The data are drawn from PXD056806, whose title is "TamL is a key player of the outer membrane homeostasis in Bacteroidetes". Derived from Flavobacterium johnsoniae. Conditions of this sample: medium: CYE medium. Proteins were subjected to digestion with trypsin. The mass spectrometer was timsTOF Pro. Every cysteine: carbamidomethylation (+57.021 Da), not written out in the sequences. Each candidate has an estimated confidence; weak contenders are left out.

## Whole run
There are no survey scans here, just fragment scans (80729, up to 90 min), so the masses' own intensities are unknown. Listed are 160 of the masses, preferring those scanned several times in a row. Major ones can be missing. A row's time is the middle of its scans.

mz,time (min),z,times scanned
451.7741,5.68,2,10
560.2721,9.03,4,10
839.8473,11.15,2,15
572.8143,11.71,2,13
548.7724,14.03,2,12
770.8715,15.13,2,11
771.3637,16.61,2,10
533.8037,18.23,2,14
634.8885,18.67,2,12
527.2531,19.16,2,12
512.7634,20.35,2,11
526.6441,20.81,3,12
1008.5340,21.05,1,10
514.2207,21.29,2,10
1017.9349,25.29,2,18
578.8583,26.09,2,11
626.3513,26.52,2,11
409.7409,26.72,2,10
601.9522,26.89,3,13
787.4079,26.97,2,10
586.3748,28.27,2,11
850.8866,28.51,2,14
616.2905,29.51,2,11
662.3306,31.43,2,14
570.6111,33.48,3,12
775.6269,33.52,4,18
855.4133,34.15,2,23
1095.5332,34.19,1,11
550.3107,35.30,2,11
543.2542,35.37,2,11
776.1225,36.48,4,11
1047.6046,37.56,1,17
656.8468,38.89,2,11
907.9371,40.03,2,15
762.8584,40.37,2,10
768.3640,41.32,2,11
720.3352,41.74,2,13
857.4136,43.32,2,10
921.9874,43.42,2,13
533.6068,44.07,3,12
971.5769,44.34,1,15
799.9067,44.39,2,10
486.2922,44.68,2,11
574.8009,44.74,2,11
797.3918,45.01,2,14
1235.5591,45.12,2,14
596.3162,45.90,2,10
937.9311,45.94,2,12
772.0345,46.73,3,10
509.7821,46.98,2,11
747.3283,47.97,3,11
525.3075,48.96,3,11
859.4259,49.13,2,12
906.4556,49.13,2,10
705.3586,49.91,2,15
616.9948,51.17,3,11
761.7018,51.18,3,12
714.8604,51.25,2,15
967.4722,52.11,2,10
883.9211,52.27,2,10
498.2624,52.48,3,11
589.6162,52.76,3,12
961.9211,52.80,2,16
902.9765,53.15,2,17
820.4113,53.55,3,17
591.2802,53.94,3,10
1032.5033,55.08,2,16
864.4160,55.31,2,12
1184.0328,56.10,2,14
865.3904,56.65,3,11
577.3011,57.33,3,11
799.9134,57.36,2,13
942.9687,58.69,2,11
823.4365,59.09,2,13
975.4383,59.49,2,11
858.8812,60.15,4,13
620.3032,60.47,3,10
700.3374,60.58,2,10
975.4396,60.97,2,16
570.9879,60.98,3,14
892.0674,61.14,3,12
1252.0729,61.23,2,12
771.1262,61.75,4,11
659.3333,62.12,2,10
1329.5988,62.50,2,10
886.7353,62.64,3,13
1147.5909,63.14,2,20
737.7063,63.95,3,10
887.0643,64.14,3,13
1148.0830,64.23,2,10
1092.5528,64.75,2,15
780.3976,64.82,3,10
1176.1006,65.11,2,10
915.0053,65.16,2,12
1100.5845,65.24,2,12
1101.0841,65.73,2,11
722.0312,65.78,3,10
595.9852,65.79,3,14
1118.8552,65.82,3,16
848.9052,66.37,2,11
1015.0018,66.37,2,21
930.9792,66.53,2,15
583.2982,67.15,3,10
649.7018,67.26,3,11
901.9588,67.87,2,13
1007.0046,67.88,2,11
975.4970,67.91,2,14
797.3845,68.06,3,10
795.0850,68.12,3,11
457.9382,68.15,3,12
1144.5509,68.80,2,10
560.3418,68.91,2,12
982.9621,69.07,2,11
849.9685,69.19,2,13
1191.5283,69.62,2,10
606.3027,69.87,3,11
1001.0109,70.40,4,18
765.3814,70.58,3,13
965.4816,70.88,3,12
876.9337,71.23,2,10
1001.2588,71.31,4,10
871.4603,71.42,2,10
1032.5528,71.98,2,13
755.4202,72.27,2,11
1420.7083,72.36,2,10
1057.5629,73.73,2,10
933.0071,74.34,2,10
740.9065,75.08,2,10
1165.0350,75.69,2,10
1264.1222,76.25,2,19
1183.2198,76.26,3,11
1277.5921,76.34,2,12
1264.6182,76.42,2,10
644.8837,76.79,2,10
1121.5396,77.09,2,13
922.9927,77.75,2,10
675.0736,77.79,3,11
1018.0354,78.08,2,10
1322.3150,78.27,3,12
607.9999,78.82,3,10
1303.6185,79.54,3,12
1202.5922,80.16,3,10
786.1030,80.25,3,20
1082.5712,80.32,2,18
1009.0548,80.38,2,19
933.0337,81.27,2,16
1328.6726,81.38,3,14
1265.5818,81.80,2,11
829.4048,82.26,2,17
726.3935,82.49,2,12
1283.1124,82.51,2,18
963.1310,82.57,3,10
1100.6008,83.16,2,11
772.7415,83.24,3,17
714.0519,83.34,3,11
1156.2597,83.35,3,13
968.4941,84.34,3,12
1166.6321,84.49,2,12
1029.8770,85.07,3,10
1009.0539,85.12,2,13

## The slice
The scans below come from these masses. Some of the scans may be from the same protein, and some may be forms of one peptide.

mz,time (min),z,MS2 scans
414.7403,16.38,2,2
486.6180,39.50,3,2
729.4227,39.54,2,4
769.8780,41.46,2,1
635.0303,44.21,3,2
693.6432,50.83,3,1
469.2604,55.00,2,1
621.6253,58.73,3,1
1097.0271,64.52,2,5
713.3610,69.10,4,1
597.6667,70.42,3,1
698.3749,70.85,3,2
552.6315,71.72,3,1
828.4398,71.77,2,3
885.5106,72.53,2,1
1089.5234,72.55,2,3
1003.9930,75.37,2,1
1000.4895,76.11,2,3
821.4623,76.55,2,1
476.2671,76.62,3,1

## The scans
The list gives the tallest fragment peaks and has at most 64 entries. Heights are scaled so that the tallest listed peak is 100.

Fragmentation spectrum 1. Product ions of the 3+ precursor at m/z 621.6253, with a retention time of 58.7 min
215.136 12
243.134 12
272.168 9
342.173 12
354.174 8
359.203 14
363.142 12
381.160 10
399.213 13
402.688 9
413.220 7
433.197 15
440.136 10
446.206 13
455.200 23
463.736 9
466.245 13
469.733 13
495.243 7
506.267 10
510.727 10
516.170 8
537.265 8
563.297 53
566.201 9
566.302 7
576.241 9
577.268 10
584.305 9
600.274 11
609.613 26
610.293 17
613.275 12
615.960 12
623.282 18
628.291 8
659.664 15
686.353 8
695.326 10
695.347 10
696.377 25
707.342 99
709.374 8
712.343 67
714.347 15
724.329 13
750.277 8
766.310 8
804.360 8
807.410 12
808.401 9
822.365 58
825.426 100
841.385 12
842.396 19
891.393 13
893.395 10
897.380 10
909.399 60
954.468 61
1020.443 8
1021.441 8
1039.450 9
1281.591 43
Ions assigned: y2 +PR = 272.17, y3 +S = 359.20, y4 +F = 506.27, y5 +G = 563.30, y7 +SG = 707.34, y7^2 = 354.17, y8 +D = 822.37, y9 +S = 909.40, y9^2 = 455.20, b6 = 712.34, b7 +L = 825.43, b7^2 = 413.22, b8 +E = 954.47, y3-NH3 = 342.17, y8-H2O = 804.36, y8-H2O^2 = 402.69, y9-H2O = 891.39, y9-H2O^2 = 446.21, y10-H2O = 1020.44, y10-NH3 = 1021.44, y10-H2O^2 = 510.73, b3-H2O = 363.14, b5-H2O = 623.28, b6-NH3 = 695.33, b7-H2O = 807.41, b7-NH3 = 808.40, b11-H2O^2 = 613.28, precursor-NH3^3 = 615.96, int(LE-CO) = 215.14, int(LE) = 243.13
Leading candidate: ENHIFALESDSGGFSPR - confident, 99%
Source protein: Carboxypeptidase Q (Fjoh_3518, A5FE42)

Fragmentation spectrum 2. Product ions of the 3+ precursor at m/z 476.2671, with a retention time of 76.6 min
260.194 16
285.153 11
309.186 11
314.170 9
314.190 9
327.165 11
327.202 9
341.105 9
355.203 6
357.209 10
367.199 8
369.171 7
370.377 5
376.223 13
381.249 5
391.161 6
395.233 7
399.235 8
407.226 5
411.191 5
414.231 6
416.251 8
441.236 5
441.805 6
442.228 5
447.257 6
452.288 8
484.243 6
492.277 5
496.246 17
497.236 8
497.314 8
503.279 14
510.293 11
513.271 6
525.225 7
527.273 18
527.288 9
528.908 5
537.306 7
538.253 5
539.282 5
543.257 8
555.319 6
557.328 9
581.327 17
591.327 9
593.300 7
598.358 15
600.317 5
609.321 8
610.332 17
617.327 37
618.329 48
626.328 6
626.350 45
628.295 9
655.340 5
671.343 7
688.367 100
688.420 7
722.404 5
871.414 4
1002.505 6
Ions assigned: y2 +IK = 260.19, y5 +AGD = 503.28, y6 +N = 617.33, y7 +A = 688.37, b5 = 555.32, b6 +A = 626.35, y3-H2O = 357.21, y4-H2O = 414.23, y7-NH3 = 671.34, b5-H2O = 537.31, b6-NH3 = 609.32, b7-NH3 = 722.40, a6 = 598.36, int(LEA) = 314.17, int(NVL) = 327.20
Leading candidate: VNVLEAIANAGDIK - probable, 90%
Source protein: Wza (wza, A5FN23)

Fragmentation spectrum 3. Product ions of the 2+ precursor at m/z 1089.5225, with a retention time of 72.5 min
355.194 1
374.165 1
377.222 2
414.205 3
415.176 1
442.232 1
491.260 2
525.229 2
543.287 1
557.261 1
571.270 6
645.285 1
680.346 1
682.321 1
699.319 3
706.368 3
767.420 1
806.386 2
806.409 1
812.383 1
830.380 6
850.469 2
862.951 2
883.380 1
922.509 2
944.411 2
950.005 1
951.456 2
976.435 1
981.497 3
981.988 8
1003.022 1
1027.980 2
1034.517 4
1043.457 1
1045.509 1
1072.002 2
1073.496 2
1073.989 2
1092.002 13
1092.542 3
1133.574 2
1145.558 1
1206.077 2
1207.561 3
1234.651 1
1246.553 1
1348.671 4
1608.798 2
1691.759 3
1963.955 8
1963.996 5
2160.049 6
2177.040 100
Ions assigned: y3 +VMK = 377.22, y4 +N = 491.26, y7 +TDV = 806.41, y9 +DL = 1034.52, y11 +SI = 1234.65, y12 +N = 1348.67, y18^2 = 981.50, b4 = 415.18, b6 +GV = 571.27, b7 +Q = 699.32, b8 +M = 830.38, b9 +N = 944.41
Leading candidate: Q[Deamidated]SPTGVQMNSIDLTDVNVMK - probable, 90%
Source protein: Wza (wza, A5FN23)

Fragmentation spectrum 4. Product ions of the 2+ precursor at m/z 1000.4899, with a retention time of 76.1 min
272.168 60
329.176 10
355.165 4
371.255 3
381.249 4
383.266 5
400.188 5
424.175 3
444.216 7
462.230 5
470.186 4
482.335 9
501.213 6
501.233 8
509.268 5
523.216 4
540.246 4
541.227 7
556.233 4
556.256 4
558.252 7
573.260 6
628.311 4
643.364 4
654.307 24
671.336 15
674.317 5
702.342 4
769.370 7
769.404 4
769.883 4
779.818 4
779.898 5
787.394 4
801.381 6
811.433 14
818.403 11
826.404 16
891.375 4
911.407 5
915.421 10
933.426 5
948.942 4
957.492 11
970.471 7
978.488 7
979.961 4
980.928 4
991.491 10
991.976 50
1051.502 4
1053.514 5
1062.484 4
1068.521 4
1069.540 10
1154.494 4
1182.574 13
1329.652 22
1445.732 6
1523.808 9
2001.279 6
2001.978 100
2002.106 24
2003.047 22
Ions assigned: none made
Leading candidate: none found

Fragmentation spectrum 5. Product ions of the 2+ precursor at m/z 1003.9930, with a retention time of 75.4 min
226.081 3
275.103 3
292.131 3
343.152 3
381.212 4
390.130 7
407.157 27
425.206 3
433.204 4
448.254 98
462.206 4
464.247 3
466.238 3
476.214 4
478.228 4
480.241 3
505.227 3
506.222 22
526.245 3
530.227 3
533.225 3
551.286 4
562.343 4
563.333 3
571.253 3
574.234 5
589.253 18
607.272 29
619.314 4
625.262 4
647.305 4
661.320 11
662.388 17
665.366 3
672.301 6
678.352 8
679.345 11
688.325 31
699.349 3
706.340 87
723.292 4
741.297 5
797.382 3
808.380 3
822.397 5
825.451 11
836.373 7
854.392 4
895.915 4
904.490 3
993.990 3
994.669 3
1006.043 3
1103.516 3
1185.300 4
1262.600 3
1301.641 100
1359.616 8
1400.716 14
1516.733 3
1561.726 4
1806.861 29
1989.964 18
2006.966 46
Ions assigned: y4 = 448.25, y6 +TI = 662.39, y7 +Y = 825.45, y11 = 1301.64, y12 +V = 1400.72, y14^2 +QD = 822.40, y15 +Y = 1806.86, b5 = 607.27, b6 +V = 706.34, b6-H2O = 688.33, precursor = 2006.97, int(YQ) = 292.13, int(YQD) = 407.16, int(YQDV) = 506.22
Leading candidate: SIYQDVPTDYYTIPFGK - possible, 45%; or SIYQDVPTDYYTLPFGK - possible, 45%
Leucine and isoleucine cannot be told apart here.
Source protein: Dehydrogenase, E1 component (Fjoh_2840, A5FG15)

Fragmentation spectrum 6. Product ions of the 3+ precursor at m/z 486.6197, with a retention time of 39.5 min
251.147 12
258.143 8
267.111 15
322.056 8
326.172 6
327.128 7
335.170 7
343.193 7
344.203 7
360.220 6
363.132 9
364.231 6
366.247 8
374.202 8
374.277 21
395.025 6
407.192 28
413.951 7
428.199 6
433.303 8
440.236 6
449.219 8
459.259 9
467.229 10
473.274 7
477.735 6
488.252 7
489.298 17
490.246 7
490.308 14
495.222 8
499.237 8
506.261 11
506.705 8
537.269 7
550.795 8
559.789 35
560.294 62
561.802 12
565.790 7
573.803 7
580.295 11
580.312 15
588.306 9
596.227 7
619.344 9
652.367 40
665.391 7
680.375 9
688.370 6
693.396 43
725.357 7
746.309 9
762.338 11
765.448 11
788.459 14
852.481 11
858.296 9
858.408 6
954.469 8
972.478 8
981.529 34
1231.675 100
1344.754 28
Ions assigned: y3 +KVK = 374.28, y4 +D = 489.30, y5 +Y = 652.37, y6 +I = 765.45, y7 +S = 852.48, y8 +E = 981.53, y9^2 +H = 559.79, y10 +I = 1231.68, y11 +I = 1344.75, b6 = 693.40, y9-H2O^2 = 550.80, b7-H2O = 788.46, int(HE) = 267.11, int(YDK) = 407.19, int(IHES) = 467.23, int(YDKV) = 506.26
Leading candidate: LIIHESIYDKVK - confident, 99%
Source protein: aldehyde dehydrogenase (NAD(+)) (SAMN05444388_101725, A0A1M6QA88)

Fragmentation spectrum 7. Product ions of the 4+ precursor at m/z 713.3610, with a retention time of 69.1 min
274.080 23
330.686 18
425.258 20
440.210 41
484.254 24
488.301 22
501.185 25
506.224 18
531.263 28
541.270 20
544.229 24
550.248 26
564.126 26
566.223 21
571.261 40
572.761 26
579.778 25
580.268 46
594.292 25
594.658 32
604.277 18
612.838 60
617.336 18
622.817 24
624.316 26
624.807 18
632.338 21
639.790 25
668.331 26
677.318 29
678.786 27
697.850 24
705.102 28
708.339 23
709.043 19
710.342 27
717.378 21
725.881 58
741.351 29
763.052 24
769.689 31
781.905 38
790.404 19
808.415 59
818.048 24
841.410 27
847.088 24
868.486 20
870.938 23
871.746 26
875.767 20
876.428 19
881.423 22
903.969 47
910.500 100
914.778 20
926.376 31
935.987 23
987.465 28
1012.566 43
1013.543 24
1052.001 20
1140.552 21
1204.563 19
Ions assigned: y7 = 910.50, y10^2 +NVT = 612.84, y12^2 +PE = 725.88, y12^3 = 484.25, y13^2 +E = 790.40, y15^2 +NI = 903.97, b8 = 881.42, b10^2 +YN = 579.78, y12-NH3^2 = 717.38, y13-NH3^2 = 781.91, b10-NH3^2 = 571.26, int(PENV) = 440.21
Leading candidate: GQNISHFPYNIEPENVTPVYKEFK - probable, 90%
Source protein: Adenylosuccinate synthetase (purA, A5FHR3)

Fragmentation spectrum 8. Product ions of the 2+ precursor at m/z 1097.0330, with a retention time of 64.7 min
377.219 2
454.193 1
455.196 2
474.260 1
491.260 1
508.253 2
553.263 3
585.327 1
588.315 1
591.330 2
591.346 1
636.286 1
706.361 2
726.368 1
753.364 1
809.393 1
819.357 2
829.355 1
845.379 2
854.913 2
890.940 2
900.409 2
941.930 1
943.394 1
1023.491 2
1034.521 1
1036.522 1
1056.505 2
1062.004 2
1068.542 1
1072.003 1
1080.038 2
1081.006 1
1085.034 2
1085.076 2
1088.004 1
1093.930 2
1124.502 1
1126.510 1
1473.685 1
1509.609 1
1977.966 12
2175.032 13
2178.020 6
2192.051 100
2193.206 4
Relative to scan 3, the neutral mass is about 15.02 Da heavier. Recurring here: scan 3's y3, y4 and y9.
Ions assigned: y3 +VMK = 377.22, y4 +N = 491.26, y9 = 1034.52, y18 = 1977.97, b8 = 845.38, b5-NH3 = 454.19, b6-NH3 = 553.26, precursor-H2O^2 = 1088.00
Leading candidate: QSPTGVQM[Oxidation]NSIDLTDVNVMK - probable, 90%
Source protein: Wza (wza, A5FN23)

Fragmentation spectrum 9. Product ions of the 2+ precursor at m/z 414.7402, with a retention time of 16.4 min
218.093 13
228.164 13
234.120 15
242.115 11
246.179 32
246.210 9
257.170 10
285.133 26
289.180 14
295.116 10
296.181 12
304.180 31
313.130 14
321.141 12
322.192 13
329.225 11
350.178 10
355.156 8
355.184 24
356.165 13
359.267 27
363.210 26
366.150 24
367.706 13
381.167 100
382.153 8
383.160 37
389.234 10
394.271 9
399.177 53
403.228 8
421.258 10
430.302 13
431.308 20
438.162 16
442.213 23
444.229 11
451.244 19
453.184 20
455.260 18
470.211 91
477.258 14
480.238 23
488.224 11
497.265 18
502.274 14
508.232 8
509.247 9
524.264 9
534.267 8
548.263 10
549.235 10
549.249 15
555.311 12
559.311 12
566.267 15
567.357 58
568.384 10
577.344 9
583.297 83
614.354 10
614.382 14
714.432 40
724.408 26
Ions assigned: y2 +VK = 246.18, y3 +I = 359.27, y4 +A = 430.30, y5 +H = 567.36, y6 +F = 714.43, b3 +NFH = 399.18, b4 +A = 470.21, b5 +I = 583.30, b3-H2O = 381.17, b3-NH3 = 382.15, b4-NH3 = 453.18, b5-NH3 = 566.27, a2 = 234.12, int(FH) = 285.13, int(HAIV) = 421.26
Leading candidate: NFHAIVK - confident, 99%
Source protein: PAS domain S-box-containing protein (SAMN05444388_105270, A0A1M7BGP5)

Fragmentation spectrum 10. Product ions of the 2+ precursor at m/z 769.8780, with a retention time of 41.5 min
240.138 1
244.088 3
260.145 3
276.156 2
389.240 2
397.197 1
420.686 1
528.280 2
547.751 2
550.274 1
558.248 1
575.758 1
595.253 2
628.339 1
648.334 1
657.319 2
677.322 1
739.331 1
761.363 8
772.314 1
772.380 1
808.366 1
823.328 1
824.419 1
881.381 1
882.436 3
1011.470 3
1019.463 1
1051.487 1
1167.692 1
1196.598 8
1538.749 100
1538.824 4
Ions assigned: none made
Leading candidate: unidentified

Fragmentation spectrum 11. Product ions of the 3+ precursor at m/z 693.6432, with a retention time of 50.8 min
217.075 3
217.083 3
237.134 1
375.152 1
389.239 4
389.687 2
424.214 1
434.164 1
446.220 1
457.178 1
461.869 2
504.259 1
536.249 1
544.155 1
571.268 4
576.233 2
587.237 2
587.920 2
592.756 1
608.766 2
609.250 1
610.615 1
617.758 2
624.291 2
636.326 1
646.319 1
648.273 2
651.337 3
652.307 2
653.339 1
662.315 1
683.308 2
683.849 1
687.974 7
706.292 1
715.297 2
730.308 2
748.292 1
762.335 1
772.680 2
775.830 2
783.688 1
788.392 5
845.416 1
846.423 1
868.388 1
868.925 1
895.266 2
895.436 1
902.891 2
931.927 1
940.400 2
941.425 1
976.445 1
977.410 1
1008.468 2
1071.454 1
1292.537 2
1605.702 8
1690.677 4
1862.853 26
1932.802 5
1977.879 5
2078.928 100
Ions assigned: y3 +LEK = 389.24, y4 +D = 504.26, y5 +F = 651.34, y6 +H = 788.39, y7 +G = 845.42, y8 +Y = 1008.47, y13 = 1605.70, y16 +TGV = 1862.85, y16^2 = 931.93, y17 +D = 1977.88, b2 +TD = 217.08, b4 +TG = 375.15, b9 = 940.40, b10 +M = 1071.45, b11^2 +Y = 617.76, b15 = 1690.68, b17 +LE = 1932.80, precursor-NH3^3 = 687.97, y7+i = 846.42
Leading candidate: TDTGVHAEEMYGHFDLEK - confident, 99%
Source protein: tRNA pseudouridine synthase A (truA, A5FAV0)

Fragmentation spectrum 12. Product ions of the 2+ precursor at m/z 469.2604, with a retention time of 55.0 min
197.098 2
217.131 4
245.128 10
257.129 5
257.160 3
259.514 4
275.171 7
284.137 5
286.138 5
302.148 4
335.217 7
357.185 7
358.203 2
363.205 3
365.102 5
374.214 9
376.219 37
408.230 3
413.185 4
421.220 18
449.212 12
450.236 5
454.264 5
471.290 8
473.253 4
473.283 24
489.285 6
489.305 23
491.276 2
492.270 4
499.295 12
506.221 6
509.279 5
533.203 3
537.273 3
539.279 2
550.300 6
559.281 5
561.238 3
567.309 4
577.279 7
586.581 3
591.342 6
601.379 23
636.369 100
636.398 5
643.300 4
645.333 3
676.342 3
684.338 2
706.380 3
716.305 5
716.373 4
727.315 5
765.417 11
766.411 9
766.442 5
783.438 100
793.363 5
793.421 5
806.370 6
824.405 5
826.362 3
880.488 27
Ions assigned: y2 +QK = 275.17, y3 +T = 376.22, y4 +L = 489.31, y5 +F = 636.37, y6 +F = 783.44, y7 +P = 880.49, b3 +GPF = 302.15, b4 +F = 449.21, y2-H2O = 257.16, y3-H2O = 358.20, y4-H2O = 471.29, y6-H2O = 765.42, y6-NH3 = 766.41, b3-H2O = 284.14, b6-H2O = 645.33, a4 = 421.22, int(PF-CO) = 217.13, int(PF) = 245.13, int(FFL) = 408.23
Leading candidate: GPFFLTQK - confident, 99%
Source protein: Short-chain dehydrogenase/reductase SDR (Fjoh_4280, A5FBX9)

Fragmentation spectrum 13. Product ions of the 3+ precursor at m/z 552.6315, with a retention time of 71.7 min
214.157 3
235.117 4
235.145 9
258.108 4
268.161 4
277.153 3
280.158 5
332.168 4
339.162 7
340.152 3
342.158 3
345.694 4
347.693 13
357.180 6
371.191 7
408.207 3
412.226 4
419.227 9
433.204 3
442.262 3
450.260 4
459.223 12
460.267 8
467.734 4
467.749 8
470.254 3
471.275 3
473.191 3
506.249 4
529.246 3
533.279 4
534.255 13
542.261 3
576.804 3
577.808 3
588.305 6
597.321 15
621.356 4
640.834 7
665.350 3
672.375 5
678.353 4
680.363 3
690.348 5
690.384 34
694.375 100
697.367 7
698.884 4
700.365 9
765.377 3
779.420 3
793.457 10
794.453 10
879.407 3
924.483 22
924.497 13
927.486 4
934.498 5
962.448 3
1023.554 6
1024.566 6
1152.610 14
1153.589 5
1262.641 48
Ions assigned: y3 +WVR = 460.27, y4 +H = 597.32, y5 +P = 694.38, y5^2 = 347.69, y6 +V = 793.46, y7 +M = 924.48, y8 +V = 1023.55, y9 +E = 1152.61, y9^2 = 576.80, y10^2 +Q = 640.83, y11^2 +L = 697.37, y10-H2O = 1262.64, a2 = 235.15, int(PH) = 235.12, int(QE) = 258.11, int(YL) = 277.15, int(LQE) = 371.19, int(YLQE) = 534.26, y8+i = 1024.57
Leading candidate: VYLQEVMVPHWVR - confident, 99%
Source protein: Carboxypeptidase Q (Fjoh_3518, A5FE42)

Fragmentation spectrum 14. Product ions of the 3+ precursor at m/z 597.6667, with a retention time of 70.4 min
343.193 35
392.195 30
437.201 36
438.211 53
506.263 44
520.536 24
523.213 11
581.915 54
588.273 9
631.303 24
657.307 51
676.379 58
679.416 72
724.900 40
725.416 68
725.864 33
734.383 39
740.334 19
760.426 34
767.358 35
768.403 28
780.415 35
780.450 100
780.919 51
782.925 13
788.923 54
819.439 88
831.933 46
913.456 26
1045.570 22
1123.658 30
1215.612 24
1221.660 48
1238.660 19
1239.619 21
Ions assigned: y6 = 679.42, y10 = 1123.66, y11 +D = 1238.66, y12^2 +L = 676.38, y13^2 +P = 724.90, y14^2 +Q = 788.92, b3 +TLQ = 343.19, y11-NH3 = 1221.66, y14-NH3^2 = 780.42, int(PLDTET) = 657.31, y14-NH3^2+i = 780.92
Leading candidate: TLQPLDTETIFASVKK - probable, 90%
Source protein: Dehydrogenase, E1 component (Fjoh_2840, A5FG15)

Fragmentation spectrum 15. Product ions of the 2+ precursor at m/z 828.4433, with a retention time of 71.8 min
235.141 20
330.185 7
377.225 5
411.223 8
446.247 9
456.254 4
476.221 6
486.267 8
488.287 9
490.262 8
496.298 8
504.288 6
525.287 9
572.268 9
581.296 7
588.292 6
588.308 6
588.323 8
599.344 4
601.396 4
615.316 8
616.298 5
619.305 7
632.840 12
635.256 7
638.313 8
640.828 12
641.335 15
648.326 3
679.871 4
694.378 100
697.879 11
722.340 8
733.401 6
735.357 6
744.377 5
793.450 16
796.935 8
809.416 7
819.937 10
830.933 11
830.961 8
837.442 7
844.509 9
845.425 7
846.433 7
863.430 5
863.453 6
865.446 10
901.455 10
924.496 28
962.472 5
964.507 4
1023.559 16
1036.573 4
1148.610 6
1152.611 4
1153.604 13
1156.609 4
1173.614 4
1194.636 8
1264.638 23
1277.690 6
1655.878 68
Same neutral mass as scan 13, at another charge and at about the same time. The peaks in common include that scan's y5, y6, y7, y8, y9 and y10^2.
Ions assigned: y5 = 694.38, y6 +V = 793.45, y7 +M = 924.50, y8 +V = 1023.56, y9 +E = 1152.61, y10^2 +Q = 640.83, b4 = 504.29, b7 +EVM = 863.43, b4-H2O = 486.27, b5-H2O = 615.32, b5-NH3 = 616.30, b7-H2O = 845.43, a2 = 235.14, precursor-NH3^2 = 819.94, precursor = 1655.88, int(VMV) = 330.19, y10^2+i = 641.34, b7-H2O+i = 846.43
Leading candidate: VYLQEVMVPHWVR - confident, 99%
Source protein: Carboxypeptidase Q (Fjoh_3518, A5FE42)

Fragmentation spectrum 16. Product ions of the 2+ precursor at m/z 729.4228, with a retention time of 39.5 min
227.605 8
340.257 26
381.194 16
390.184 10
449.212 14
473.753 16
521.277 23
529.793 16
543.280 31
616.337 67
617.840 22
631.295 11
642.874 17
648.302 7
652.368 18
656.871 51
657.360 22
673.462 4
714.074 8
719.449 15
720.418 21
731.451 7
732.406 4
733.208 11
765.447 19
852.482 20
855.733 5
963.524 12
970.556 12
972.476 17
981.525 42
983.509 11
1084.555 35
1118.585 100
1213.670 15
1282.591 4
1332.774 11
The same neutral mass as scan 6, at another charge and at about the same time. Recurring here: scan 6's y5, y6, y7 and y8.
Ions assigned: y5 = 652.37, y6 +I = 765.45, y7 +S = 852.48, y8 +E = 981.53, y9 +H = 1118.59, y10^2 +I = 616.34, b3 +LII = 340.26, b9 = 1084.56, y8-H2O = 963.52, y10-H2O = 1213.67, precursor-H2O^2 = 720.42
Leading candidate: LIIHESIYDKVK - confident, 99%
Source protein: aldehyde dehydrogenase (NAD(+)) (SAMN05444388_101725, A0A1M6QA88)

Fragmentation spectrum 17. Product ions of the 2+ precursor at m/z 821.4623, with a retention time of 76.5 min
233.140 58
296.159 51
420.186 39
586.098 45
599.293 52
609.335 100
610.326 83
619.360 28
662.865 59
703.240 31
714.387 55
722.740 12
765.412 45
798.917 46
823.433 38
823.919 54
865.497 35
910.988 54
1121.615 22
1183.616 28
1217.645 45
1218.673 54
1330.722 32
Ions assigned: y5 = 619.36, y11 = 1217.65, y11^2 = 609.34, y12 +L = 1330.72, y13^2 +P = 714.39, b8 = 865.50
Leading candidate: ITPLPLTEASLEMVK - probable, 90%
Source protein: LysR family transcriptional regulator, regulator for metE and metH (SAMN05444388_10868, A0A1M5RAV1)

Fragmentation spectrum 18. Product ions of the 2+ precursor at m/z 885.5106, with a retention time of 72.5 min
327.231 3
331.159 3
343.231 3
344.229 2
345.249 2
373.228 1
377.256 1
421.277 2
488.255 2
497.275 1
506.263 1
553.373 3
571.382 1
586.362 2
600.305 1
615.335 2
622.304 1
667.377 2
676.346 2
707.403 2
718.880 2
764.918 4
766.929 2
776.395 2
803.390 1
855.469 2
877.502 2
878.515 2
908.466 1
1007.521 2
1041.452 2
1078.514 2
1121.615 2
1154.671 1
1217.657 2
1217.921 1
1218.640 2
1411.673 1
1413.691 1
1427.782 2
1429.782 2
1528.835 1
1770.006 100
Ions assigned: y4 = 506.26, y9 = 1007.52, y11 +PL = 1217.66, y13 +PL = 1427.78, y14 +T = 1528.84, y14^2 = 764.92, b3 +KIT = 343.23, b5 +PL = 553.37, y4-H2O = 488.26, precursor = 1770.01
Leading candidate: KITPLPLTEASLEMVK - probable, 90%
Source protein: LysR family transcriptional regulator, regulator for metE and metH (SAMN05444388_10868, A0A1M5RAV1)

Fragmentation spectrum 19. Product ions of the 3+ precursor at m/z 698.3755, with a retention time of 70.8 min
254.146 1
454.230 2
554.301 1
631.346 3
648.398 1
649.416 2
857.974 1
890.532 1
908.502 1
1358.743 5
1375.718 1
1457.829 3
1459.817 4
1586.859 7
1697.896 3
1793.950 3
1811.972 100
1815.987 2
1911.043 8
Ions assigned: y5 = 648.40, y7 +IE = 890.53, y11 = 1358.74, y12 +V = 1457.83, y13 +E = 1586.86, y14^2 +Q = 857.97, y15 +P = 1811.97, y16 +V = 1911.04, y14-NH3 = 1697.90, y15-H2O = 1793.95, a3 = 254.15, int(VPQE) = 454.23
Leading candidate: [Gln->pyro-Glu]-QAVPQEVVTMHIEPLYKK - probable, 90%
Source protein: PAS domain S-box-containing protein (SAMN05444388_105270, A0A1M7BGP5)

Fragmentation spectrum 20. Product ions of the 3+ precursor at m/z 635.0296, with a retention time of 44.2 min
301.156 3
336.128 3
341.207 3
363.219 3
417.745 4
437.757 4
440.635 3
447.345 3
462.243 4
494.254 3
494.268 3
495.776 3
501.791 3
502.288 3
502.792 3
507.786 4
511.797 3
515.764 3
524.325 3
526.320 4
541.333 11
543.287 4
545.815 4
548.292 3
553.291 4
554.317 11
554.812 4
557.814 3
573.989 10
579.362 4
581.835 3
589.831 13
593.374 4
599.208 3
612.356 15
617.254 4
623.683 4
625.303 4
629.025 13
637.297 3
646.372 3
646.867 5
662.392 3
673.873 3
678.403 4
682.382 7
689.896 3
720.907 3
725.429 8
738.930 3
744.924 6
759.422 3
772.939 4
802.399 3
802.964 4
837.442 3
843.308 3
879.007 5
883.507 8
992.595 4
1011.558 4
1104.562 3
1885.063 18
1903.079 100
Ions assigned: y5 = 612.36, y6 +L = 725.43, y6^2 = 363.22, y8 +SA = 883.51, y9 +Q = 1011.56, b5 = 541.33, b6 +H = 678.40, b10^2 = 554.32, b11^2 +A = 589.83, b12^2 +L = 646.37, b13^2 +S = 689.90, y10-NH3^2 = 548.29, b8-H2O^2 = 437.76, b9-H2O^2 = 501.79, b9-NH3^2 = 502.29, precursor-H2O^3 = 629.03, precursor = 1903.08, b9-NH3^2+i = 502.79
Leading candidate: AIDKLHLTQSALSHQLK - confident, 99%
Source protein: LysR family transcriptional regulator, regulator for metE and metH (SAMN05444388_10868, A0A1M5RAV1)

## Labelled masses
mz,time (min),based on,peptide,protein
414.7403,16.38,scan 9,NFHAIVK,PAS domain S-box-containing protein (A0A1M7BGP5)
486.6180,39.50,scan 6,LIIHESIYDKVK,aldehyde dehydrogenase (NAD(+)) (A0A1M6QA88)
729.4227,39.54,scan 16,LIIHESIYDKVK,aldehyde dehydrogenase (NAD(+)) (A0A1M6QA88)
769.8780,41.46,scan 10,unassigned,-
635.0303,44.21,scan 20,AIDKLHLTQSALSHQLK,"LysR family transcriptional regulator, regulator for metE and metH (A0A1M5RAV1)"
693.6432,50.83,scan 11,TDTGVHAEEMYGHFDLEK,truA
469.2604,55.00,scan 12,GPFFLTQK,Short-chain dehydrogenase/reductase SDR (A5FBX9)
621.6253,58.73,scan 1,ENHIFALESDSGGFSPR,Carboxypeptidase Q (A5FE42)
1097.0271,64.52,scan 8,QSPTGVQM[Oxidation]NSIDLTDVNVMK,wza
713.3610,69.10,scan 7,GQNISHFPYNIEPENVTPVYKEFK,purA
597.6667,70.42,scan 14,TLQPLDTETIFASVKK,"Dehydrogenase, E1 component (A5FG15)"
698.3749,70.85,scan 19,[Gln->pyro-Glu]-QAVPQEVVTMHIEPLYKK,PAS domain S-box-containing protein (A0A1M7BGP5)
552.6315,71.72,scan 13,VYLQEVMVPHWVR,Carboxypeptidase Q (A5FE42)
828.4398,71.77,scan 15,VYLQEVMVPHWVR,Carboxypeptidase Q (A5FE42)
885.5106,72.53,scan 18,KITPLPLTEASLEMVK,"LysR family transcriptional regulator, regulator for metE and metH (A0A1M5RAV1)"
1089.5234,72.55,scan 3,Q[Deamidated]SPTGVQMNSIDLTDVNVMK,wza
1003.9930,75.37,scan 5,SIYQDVPTDYYTIPFGK (I or L uncertain),"Dehydrogenase, E1 component (A5FG15)"
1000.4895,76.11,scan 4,unassigned,-
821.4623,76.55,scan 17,ITPLPLTEASLEMVK,"LysR family transcriptional regulator, regulator for metE and metH (A0A1M5RAV1)"
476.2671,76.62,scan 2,VNVLEAIANAGDIK,wza

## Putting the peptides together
- Scans 1, 13 and 15: 2 peptides of Carboxypeptidase Q (Fjoh_3518, A5FE42). These scans cover residues 80-92 and 345-361 of its 463 residues.
- Scans 2, 3 and 8: 2 peptides of Wza (wza, A5FN23). These scans cover residues 167-180 and 193-212 of its 263 residues.
- Scans 5 and 14: 2 peptides of Dehydrogenase, E1 component (Fjoh_2840, A5FG15). These scans cover residues 514-530 and 571-586 of its 658 residues.
- Scans 9 and 19: 2 peptides of PAS domain S-box-containing protein (SAMN05444388_105270, A0A1M7BGP5). These scans cover residues 84-90 and 123-140 of its 208 residues.
- Scans 17, 18 and 20: 3 peptides of LysR family transcriptional regulator, regulator for metE and metH (SAMN05444388_10868, A0A1M5RAV1). These scans cover residues 21-37 and 217-232 of its 299 residues.